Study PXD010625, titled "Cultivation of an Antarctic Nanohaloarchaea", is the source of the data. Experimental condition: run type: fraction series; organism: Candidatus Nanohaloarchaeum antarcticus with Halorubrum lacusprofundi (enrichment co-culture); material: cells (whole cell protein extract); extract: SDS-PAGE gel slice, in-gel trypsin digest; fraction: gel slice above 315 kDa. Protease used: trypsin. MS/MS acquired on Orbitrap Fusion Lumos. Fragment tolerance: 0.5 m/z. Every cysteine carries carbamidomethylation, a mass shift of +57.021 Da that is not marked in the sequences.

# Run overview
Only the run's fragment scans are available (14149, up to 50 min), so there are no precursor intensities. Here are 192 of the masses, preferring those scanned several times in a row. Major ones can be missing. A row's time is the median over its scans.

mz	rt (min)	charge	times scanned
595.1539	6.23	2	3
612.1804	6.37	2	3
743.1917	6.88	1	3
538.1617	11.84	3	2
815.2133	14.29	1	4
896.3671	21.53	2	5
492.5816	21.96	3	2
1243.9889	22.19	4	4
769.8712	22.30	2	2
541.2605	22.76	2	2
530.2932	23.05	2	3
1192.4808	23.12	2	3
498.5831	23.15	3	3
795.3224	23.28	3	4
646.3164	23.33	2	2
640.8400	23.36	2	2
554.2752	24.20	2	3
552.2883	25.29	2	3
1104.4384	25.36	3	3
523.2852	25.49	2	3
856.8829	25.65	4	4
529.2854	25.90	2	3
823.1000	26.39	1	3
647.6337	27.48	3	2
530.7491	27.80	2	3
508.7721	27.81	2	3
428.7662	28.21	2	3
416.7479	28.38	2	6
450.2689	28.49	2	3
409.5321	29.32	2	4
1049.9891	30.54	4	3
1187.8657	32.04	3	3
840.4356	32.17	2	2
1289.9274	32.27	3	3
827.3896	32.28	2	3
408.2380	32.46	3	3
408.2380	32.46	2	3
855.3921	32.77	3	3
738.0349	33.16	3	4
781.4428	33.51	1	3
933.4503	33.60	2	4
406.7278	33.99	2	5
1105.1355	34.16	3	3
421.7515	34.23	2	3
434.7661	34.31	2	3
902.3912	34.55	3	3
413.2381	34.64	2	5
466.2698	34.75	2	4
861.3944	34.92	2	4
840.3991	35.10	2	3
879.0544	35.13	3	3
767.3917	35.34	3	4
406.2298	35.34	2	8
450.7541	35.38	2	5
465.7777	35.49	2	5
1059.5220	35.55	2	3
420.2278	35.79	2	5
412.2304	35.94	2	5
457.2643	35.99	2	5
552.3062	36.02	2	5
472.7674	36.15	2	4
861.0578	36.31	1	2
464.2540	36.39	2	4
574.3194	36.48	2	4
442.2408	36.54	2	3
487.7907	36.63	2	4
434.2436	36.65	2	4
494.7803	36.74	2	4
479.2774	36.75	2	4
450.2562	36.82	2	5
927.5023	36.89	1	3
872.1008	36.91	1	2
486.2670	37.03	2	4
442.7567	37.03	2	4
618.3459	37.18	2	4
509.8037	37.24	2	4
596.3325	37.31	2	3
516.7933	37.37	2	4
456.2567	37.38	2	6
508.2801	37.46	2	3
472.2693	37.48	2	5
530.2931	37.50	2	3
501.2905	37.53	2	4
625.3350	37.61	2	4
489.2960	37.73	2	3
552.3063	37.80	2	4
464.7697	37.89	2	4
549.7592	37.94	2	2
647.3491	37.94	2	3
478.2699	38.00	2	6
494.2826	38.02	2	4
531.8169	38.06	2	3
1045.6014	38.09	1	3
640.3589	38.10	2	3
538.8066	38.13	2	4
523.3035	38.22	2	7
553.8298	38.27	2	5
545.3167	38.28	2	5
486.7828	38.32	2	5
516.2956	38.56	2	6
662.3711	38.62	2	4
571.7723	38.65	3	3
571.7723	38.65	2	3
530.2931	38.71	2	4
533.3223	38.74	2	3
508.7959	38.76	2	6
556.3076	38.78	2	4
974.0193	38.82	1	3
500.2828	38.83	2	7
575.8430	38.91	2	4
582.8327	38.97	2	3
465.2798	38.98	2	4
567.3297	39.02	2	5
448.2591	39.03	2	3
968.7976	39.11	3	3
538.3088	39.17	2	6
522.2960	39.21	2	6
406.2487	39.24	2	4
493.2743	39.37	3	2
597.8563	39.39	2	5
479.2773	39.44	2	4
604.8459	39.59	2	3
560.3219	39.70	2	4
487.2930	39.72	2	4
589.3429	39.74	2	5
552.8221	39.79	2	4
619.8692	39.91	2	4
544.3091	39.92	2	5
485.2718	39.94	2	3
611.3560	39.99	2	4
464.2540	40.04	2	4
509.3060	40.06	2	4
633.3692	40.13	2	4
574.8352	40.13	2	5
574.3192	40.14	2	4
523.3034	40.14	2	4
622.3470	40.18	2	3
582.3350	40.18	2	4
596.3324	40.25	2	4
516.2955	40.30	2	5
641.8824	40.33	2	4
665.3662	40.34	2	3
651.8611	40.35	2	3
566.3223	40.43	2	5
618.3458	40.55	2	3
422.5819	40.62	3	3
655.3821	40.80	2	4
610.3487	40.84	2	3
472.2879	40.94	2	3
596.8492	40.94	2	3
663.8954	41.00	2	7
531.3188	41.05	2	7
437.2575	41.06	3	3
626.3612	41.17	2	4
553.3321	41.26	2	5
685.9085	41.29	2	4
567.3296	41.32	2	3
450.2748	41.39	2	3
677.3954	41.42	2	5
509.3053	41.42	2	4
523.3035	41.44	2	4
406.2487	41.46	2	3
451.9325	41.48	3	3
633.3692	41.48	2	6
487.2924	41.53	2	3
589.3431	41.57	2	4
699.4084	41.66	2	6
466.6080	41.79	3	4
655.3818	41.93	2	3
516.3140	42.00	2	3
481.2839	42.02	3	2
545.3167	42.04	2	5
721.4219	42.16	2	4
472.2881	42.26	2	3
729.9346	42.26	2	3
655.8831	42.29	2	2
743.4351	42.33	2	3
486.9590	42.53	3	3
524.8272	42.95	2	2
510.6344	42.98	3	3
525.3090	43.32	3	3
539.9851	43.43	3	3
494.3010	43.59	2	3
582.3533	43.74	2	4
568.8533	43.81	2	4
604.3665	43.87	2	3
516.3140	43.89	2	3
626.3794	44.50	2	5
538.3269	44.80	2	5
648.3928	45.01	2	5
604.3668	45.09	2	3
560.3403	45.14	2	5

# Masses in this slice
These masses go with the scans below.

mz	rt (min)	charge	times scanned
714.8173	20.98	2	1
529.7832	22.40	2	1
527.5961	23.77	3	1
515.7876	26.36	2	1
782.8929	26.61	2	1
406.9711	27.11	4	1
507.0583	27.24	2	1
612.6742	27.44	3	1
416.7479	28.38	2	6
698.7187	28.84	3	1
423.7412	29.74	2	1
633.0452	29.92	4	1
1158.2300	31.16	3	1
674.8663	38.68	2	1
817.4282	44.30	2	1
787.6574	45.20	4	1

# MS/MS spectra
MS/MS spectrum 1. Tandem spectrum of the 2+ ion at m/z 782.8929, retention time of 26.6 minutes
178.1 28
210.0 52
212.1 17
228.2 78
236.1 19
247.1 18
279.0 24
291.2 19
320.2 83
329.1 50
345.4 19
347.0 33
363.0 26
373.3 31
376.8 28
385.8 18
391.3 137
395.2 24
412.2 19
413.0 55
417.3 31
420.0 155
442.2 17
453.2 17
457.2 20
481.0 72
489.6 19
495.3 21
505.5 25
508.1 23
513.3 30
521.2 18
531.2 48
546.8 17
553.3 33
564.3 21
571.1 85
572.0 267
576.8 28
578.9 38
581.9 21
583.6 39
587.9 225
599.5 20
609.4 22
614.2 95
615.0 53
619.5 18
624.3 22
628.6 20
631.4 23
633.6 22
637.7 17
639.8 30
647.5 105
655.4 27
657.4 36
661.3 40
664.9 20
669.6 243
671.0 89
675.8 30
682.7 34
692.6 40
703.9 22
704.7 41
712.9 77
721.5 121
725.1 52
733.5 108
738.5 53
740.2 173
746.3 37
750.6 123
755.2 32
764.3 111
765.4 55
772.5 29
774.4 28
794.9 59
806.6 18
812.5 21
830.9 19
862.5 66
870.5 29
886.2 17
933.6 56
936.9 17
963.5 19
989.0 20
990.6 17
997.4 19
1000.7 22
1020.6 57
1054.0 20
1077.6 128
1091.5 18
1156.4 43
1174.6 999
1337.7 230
Fragment assignments:
733.5 y7
862.5 y8
933.6 y9
1020.6 y10
1077.6 y11
1174.6 y12
587.9 y12^2
1337.7 y13
669.6 y13^2
228.2 b2
391.3 b3
513.3 y5-H2O
373.3 b3-H2O
Possible identities:
  VKYPGSAEAMGEAVR 0.99

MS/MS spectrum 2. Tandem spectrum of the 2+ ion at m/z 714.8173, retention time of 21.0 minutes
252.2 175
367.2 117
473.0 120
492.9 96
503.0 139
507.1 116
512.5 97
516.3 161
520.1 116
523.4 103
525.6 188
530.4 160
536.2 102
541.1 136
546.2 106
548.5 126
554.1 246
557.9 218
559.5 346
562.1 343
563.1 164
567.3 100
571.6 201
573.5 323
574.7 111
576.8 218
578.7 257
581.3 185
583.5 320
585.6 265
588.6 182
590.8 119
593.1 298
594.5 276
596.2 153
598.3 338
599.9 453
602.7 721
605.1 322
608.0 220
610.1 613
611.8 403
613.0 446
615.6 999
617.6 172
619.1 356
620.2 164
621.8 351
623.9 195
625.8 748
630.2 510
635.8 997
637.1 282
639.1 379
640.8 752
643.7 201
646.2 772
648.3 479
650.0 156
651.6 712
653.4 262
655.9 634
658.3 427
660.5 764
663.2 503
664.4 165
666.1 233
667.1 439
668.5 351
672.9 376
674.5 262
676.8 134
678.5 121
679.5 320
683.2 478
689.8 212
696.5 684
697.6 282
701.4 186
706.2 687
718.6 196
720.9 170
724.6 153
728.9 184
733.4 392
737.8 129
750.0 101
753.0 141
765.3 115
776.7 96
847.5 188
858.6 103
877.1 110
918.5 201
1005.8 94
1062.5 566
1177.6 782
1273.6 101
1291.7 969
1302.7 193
Fragment assignments:
733.4 y6
847.5 y7
918.5 y8
1062.5 y10
1177.6 y11
1291.7 y12
252.2 b2
367.2 b3
1273.6 y12-H2O
706.2 p-H2O^2
Possible identities:
  HNDGSANPCITSR 0.99

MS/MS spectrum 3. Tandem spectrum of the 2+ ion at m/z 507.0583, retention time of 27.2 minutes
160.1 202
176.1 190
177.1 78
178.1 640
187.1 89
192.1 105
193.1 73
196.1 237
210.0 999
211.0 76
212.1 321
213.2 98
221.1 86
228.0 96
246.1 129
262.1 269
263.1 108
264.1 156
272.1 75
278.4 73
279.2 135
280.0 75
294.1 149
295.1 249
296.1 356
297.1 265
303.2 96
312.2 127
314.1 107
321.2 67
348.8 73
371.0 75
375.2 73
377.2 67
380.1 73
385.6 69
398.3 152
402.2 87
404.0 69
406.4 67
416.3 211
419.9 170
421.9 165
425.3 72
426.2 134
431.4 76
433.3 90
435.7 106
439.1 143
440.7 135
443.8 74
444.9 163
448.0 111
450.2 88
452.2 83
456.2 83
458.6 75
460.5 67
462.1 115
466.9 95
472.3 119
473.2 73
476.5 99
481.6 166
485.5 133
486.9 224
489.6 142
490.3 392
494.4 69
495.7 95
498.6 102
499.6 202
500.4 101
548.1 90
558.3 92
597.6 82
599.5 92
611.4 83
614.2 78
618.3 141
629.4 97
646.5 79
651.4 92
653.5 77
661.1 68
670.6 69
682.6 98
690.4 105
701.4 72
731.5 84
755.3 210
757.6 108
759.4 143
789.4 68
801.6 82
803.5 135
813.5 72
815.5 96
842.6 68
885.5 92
Fragment assignments: -
Possible identities: no confident match

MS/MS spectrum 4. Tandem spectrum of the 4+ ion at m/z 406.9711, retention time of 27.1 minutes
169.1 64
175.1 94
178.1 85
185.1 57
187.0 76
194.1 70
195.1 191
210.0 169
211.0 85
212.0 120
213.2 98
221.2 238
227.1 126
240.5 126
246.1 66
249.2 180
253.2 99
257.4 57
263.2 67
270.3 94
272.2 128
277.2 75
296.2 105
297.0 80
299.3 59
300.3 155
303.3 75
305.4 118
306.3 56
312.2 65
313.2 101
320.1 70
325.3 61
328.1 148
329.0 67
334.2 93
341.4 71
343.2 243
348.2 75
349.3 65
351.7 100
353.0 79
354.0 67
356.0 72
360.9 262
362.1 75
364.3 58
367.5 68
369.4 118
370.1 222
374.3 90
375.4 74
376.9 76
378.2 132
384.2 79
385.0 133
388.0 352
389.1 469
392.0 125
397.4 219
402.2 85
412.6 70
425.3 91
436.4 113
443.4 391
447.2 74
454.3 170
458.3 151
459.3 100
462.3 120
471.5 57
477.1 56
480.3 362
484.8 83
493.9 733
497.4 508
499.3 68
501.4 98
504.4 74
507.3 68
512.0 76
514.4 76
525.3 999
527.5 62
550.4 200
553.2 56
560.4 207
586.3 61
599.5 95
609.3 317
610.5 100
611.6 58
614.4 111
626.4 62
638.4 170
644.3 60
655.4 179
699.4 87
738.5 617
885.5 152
Fragment assignments:
175.1 y1
272.2 y2
343.2 y3
480.3 y4
609.3 y5
738.5 y6
885.5 y7
443.4 y7^2
493.9 y8^2
550.4 y9^2
270.3 b2
454.3 b4
525.3 b5
638.4 b6
462.3 y4-H2O
253.2 b2-NH3
436.4 b4-H2O
507.3 b5-H2O
497.4 a5
610.5 y5 M+1
Possible identities:
  IRPSAITFEEHAPR via the M+1 peak 0.99

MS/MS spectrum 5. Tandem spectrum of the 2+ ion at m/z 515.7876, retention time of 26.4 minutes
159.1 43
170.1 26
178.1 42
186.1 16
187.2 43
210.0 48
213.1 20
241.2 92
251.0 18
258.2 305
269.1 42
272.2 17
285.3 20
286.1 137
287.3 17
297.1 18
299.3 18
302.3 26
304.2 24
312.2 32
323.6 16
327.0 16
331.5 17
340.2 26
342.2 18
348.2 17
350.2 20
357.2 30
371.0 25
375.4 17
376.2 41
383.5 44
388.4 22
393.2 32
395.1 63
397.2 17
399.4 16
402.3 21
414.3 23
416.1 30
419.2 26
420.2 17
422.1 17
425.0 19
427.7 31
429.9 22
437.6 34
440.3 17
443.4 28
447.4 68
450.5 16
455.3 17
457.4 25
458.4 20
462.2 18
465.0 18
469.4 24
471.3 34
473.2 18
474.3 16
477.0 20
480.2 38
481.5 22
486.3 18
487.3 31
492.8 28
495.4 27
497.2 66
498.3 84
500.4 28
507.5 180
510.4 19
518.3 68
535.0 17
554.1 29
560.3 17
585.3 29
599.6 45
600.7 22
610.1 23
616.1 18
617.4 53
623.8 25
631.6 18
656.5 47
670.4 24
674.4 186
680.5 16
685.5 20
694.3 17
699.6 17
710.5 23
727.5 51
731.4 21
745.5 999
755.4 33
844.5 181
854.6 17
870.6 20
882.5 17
Fragment assignments:
376.2 y3
447.4 y4
518.3 y5
617.4 y6
674.4 y7
745.5 y8
844.5 y9
286.1 b2
357.2 b3
414.3 b4
500.4 y5-H2O
727.5 y8-H2O
258.2 a2
Possible identities:
  WVAGVAATQK 0.99

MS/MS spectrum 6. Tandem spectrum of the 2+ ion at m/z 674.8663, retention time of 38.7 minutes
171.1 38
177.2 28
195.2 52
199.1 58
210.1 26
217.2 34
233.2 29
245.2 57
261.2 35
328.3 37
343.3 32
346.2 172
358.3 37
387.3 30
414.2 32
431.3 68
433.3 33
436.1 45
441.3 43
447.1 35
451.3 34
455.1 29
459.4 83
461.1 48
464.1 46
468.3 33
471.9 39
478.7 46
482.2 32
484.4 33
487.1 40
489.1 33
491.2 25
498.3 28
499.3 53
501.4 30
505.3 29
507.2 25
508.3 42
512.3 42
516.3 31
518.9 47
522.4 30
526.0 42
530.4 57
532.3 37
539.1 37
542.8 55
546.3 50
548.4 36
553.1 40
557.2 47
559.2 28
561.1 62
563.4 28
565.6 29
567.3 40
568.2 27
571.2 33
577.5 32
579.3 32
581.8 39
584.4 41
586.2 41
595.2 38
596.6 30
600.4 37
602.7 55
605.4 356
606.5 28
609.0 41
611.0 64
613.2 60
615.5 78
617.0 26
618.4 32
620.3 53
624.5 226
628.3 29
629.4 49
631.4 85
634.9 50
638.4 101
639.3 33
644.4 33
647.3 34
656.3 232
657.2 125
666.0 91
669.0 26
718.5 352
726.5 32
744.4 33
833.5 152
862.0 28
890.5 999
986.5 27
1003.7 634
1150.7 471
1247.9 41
Fragment assignments:
508.3 y4
605.4 y5
718.5 y6
833.5 y7
890.5 y8
1003.7 y9
1150.7 y10
624.5 y11^2
199.1 b2
346.2 b3
459.4 b4
516.3 b5
631.4 b6
744.4 b7
441.3 b4-H2O
498.3 b5-H2O
726.5 b7-H2O
171.1 a2
431.3 a4
666.0 p-H2O^2
606.5 y5 M+1
Possible identities:
  TPFLGDLPYIGR 0.99

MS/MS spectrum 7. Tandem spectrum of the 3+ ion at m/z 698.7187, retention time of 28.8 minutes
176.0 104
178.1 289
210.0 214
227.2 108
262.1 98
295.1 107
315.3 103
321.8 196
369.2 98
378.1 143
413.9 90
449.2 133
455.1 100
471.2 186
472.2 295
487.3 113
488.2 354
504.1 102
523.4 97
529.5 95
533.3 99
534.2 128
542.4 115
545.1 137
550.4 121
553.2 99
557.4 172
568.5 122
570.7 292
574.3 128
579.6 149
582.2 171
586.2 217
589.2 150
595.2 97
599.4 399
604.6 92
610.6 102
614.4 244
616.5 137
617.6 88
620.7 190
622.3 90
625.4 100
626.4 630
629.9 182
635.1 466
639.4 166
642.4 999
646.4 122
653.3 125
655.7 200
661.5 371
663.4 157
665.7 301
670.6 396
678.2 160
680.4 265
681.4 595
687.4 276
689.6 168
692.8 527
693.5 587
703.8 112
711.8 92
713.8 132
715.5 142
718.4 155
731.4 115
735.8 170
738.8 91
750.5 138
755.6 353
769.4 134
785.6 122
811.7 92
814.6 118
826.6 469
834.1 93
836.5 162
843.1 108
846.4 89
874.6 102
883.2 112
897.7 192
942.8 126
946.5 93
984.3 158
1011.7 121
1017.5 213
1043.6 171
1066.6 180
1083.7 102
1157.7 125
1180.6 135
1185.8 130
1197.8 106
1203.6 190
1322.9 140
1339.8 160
Fragment assignments:
642.4 y5
755.6 y6
826.6 y7
1011.7 y9
1083.7 b10
542.4 b10^2
635.1 b12^2
1339.8 b13
670.6 b13^2
661.5 b13-H2O^2
897.7 y8 or b8
1197.8 y11 or b11
692.8 p-H2O^3
Possible identities:
  QGNNIRLTADNAALPEKLR 0.90

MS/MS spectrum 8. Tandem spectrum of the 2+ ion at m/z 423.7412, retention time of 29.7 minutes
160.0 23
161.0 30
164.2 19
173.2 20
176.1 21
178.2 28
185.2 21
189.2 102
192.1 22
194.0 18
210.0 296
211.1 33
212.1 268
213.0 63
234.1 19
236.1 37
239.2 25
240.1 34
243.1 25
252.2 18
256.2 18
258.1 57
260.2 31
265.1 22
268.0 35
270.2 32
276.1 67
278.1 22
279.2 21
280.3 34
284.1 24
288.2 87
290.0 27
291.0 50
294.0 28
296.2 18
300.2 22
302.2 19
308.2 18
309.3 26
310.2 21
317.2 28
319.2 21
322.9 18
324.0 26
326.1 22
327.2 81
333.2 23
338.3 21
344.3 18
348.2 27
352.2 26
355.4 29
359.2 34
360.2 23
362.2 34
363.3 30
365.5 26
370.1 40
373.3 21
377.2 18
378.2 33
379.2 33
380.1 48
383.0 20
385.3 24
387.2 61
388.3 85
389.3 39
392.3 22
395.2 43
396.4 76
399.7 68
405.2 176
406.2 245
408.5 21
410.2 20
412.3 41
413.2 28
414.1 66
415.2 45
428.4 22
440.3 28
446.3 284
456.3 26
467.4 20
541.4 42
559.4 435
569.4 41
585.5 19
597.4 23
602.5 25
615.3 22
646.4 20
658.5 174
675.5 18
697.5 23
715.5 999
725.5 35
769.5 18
Fragment assignments:
276.1 y2
389.3 y3
446.3 y4
559.4 y5
658.5 y6
715.5 y7
189.2 b2
288.2 b3
258.1 y2-H2O
541.4 y5-H2O
697.5 y7-H2O
270.2 b3-H2O
260.2 a3
Possible identities:
  MGVIGLEK 0.99

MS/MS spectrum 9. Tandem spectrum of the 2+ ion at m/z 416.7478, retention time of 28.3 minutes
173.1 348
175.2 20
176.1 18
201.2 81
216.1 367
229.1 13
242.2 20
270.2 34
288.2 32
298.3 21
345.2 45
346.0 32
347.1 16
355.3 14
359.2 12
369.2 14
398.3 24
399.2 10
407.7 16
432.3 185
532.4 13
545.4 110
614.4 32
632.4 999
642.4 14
Fragment assignments:
175.2 y1
345.2 y3
432.3 y4
545.4 y5
632.4 y6
201.2 b2
288.2 b3
614.4 y6-H2O
270.2 b3-H2O
173.1 a2
Possible identities:
  SISISVAR 0.90

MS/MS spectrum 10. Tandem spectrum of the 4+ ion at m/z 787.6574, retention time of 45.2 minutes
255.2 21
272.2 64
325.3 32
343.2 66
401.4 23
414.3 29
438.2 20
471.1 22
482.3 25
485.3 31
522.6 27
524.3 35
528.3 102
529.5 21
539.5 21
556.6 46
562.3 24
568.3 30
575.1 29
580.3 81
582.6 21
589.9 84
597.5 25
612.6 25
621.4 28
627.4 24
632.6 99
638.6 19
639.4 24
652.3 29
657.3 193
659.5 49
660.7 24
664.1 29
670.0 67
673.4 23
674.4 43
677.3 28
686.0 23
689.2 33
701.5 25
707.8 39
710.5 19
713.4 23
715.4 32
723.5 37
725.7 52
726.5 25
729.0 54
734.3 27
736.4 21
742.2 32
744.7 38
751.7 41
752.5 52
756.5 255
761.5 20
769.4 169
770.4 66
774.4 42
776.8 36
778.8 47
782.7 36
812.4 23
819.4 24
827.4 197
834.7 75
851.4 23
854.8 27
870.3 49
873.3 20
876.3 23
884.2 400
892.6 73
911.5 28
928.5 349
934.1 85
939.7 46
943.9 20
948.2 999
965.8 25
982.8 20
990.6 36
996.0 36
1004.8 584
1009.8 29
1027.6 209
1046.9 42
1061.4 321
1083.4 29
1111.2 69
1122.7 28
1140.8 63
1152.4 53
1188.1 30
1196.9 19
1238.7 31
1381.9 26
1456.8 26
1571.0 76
Fragment assignments:
272.2 y2
343.2 y3
414.3 y4
528.3 y5
657.3 y6
756.5 y7
827.4 y8
928.5 y9
1027.6 y10
1140.8 y11
1381.9 y13
562.3 b5
812.4 b7
1456.8 b12
884.2 b15^2
589.9 b15^3
948.2 b16^2
632.6 b16^3
1004.8 b17^2
1061.4 b18^2
255.2 y2-NH3
639.4 y6-H2O
1122.7 y11-H2O
529.5 y5 M+1
Possible identities:
  DAFDIIHERTEENPVQILVTAVENAAPR 0.99

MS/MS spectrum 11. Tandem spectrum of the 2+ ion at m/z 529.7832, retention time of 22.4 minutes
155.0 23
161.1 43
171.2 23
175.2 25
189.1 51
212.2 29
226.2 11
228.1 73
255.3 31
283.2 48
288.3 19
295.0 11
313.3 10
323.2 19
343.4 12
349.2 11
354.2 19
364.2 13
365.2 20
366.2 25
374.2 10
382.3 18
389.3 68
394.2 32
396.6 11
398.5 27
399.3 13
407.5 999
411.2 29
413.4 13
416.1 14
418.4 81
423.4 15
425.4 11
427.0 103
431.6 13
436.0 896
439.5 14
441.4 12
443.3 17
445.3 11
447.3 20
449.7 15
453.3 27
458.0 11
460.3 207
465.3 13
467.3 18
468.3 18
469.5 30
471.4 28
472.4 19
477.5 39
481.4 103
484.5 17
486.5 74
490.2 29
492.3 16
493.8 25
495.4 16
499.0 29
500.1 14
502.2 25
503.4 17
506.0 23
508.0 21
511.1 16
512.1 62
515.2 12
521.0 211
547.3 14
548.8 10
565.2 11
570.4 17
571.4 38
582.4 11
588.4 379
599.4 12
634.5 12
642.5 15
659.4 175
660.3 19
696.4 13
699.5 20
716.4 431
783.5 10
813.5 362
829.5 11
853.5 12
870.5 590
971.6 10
Fragment assignments:
175.2 y1
389.3 y3
460.3 y4
588.4 y5
659.4 y6
716.4 y7
813.5 y8
407.5 y8^2
870.5 y9
436.0 y9^2
486.5 y10^2
189.1 b2
471.4 b6
699.5 y7-NH3
427.0 y9-H2O^2
171.2 b2-H2O
228.1 b3-H2O
453.3 b6-H2O
161.1 a2
521.0 p-H2O^2
660.3 y6 M+1
Possible identities:
  STGPGAQATIR 0.99

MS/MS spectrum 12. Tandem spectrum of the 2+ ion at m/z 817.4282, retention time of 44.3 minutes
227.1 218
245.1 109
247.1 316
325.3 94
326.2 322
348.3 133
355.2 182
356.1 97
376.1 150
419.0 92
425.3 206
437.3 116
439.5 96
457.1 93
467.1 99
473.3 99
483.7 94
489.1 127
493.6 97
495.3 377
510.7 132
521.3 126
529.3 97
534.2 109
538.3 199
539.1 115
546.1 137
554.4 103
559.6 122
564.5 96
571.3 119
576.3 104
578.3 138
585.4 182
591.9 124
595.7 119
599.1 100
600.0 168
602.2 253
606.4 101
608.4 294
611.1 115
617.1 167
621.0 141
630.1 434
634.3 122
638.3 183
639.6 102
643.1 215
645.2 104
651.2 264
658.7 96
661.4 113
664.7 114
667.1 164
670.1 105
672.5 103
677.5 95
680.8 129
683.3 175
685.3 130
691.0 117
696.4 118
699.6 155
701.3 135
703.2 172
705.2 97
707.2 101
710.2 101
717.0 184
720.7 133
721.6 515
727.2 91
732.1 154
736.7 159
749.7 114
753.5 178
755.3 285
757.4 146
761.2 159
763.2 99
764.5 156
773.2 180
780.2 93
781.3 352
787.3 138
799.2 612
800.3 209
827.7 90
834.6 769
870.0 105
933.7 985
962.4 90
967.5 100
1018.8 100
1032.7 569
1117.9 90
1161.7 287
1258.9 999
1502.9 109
Fragment assignments:
348.3 y4
495.3 y5
608.4 y6
721.6 y7
834.6 y8
933.7 y9
1032.7 y10
1161.7 y11
1258.9 y12
630.1 y12^2
1502.9 y14
247.1 b2
376.1 b3
473.3 b4
602.2 b5
701.3 b6
683.3 b6-H2O
Possible identities:
  MDEPEVVILLFGSGK 0.99

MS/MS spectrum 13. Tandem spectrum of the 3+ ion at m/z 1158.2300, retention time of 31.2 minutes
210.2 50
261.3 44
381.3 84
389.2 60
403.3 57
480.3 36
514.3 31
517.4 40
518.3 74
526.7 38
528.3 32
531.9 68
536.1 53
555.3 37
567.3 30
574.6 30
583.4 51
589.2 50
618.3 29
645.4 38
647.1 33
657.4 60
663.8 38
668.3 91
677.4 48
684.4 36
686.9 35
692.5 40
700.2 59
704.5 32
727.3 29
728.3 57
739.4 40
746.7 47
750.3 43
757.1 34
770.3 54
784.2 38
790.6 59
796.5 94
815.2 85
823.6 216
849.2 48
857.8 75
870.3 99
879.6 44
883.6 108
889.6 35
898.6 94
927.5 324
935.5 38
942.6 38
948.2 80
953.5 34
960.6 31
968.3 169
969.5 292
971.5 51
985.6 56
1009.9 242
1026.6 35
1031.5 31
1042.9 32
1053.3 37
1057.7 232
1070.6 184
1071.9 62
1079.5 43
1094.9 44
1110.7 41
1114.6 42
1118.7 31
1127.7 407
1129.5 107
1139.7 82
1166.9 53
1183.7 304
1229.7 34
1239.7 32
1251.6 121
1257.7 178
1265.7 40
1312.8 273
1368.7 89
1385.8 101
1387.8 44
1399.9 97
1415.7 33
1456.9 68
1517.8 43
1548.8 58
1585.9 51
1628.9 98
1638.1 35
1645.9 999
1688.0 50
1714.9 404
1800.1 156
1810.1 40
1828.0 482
Fragment assignments:
381.3 y3
480.3 y4
567.3 y5
668.3 y6
739.4 y7
796.5 y8
883.6 y9
1057.7 y11
1257.7 y13
1385.8 y14
1548.8 y15
1645.9 y16
823.6 y16^2
898.6 b8
969.5 b9
1070.6 b10
1183.7 b11
1312.8 b12
1399.9 b13
1456.9 b14
1585.9 b15
1714.9 b16
1828.0 b17
1110.7 y12-H2O
1239.7 y13-H2O
1368.7 y14-NH3
1628.9 y31-H2O^2 or y16-NH3
Possible identities:
  VVTADRQQATIESGEEIPYQEASSSGATSVSFK 0.99

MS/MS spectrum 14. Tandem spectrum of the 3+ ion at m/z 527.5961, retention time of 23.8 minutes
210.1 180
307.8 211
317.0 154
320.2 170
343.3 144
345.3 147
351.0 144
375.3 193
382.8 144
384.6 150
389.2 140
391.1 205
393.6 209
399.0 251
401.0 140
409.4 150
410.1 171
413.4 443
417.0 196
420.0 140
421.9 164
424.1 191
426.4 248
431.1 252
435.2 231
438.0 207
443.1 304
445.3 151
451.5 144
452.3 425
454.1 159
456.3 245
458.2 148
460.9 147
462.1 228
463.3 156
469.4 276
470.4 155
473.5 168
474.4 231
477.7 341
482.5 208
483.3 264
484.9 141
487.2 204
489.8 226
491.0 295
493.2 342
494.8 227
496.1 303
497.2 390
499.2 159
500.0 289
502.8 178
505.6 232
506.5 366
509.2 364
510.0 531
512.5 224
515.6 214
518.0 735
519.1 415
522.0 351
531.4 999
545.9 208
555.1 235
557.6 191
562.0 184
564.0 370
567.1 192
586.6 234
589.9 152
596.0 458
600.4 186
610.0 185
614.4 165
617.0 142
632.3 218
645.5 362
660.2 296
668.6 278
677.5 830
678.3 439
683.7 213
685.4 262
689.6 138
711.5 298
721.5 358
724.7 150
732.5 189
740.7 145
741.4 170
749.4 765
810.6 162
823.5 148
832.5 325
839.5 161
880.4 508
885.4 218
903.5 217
Relative to scan 1, this peptide measures about 16.00 Da heavier. Moved by the same mass, divided by the ion's charge: that scan's y7 to 749.4, y12^2 to 596.0, y13^2 to 677.5.
Fragment assignments:
345.3 y3
474.4 y4
531.4 y5
749.4 y7
375.3 y7^2
596.0 y12^2
677.5 y13^2
741.4 y14^2
632.3 b6
832.5 b8
417.0 b8^2
903.5 b9
452.3 b9^2
522.0 p-H2O^3
Possible identities:
  VKYPGSAEAM[Oxidation]GEAVR 0.99

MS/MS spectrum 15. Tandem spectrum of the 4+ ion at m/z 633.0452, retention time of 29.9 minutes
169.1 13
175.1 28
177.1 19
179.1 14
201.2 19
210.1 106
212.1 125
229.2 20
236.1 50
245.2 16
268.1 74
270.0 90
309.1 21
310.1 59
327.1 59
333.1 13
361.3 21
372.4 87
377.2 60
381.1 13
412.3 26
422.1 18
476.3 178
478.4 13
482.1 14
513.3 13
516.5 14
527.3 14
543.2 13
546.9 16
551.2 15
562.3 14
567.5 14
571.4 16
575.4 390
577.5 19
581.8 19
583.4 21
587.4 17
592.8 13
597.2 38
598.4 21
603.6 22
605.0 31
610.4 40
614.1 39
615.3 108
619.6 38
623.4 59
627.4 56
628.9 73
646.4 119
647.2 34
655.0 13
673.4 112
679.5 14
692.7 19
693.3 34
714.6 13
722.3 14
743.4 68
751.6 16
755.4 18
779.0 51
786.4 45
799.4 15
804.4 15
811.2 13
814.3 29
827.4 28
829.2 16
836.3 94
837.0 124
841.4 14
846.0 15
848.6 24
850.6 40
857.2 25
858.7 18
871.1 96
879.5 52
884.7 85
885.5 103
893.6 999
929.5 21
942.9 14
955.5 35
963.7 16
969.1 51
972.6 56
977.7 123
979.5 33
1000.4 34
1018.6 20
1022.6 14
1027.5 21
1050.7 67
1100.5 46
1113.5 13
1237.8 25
Fragment assignments:
175.1 y1
377.2 y3
476.3 y4
575.4 y5
646.4 y6
743.4 y7
372.4 y7^2
673.4 b7
786.4 b8
1100.5 b11
893.6 b17^2
977.7 b19^2
229.2 y2-NH3
836.3 b16^2 or y15^2
884.7 b17-H2O^2 or b17-NH3^2
647.2 y6 M+1
Possible identities:
  ARDSAGDIADQHFGDDNPAVVMAR via the M+1 peak 0.80
  ARDSAGDIADQHFGDDN[Deamidated]PAVVMAR 0.15

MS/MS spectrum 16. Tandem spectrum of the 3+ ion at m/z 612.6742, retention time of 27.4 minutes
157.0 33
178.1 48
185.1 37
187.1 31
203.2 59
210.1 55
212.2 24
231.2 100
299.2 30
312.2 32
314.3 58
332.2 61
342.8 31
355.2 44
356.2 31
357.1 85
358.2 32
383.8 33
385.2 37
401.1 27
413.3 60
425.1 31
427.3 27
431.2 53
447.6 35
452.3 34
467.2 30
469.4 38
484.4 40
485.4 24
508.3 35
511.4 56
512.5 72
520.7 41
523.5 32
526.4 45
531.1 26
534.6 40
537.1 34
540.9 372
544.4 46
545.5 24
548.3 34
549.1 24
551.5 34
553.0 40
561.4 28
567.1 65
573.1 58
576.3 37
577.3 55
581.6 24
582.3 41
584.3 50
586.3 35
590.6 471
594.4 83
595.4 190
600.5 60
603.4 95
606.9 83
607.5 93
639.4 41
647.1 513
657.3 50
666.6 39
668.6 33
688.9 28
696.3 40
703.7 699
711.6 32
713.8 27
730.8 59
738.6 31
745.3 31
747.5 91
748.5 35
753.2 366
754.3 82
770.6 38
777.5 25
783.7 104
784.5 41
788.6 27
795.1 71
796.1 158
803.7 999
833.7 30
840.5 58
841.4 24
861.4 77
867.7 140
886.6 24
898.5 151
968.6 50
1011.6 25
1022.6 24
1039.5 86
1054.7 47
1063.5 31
Fragment assignments:
696.3 y6
540.9 y11^2
590.6 y12^2
647.1 y13^2
703.7 y14^2
753.2 y15^2
803.7 y16^2
231.2 b2
332.2 b3
431.2 b4
544.4 b5
796.1 b16^2
606.9 p-H2O^3
Possible identities:
  TETVLLVGGGGREHAIAR 0.99

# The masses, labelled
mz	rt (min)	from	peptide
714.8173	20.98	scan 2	HNDGSANPCITSR
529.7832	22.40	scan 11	STGPGAQATIR
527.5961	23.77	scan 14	VKYPGSAEAM[Oxidation]GEAVR
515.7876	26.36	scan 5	WVAGVAATQK
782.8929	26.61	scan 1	VKYPGSAEAMGEAVR
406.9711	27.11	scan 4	IRPSAITFEEHAPR via the M+1 peak
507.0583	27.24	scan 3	unassigned
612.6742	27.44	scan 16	TETVLLVGGGGREHAIAR
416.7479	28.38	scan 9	SISISVAR
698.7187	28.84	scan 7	QGNNIRLTADNAALPEKLR
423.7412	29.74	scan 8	MGVIGLEK
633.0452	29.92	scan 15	ARDSAGDIADQHFGDDNPAVVMAR via the M+1 peak (uncertain)
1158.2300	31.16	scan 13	VVTADRQQATIESGEEIPYQEASSSGATSVSFK
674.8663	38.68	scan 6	TPFLGDLPYIGR
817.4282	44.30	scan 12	MDEPEVVILLFGSGK
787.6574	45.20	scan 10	DAFDIIHERTEENPVQILVTAVENAAPR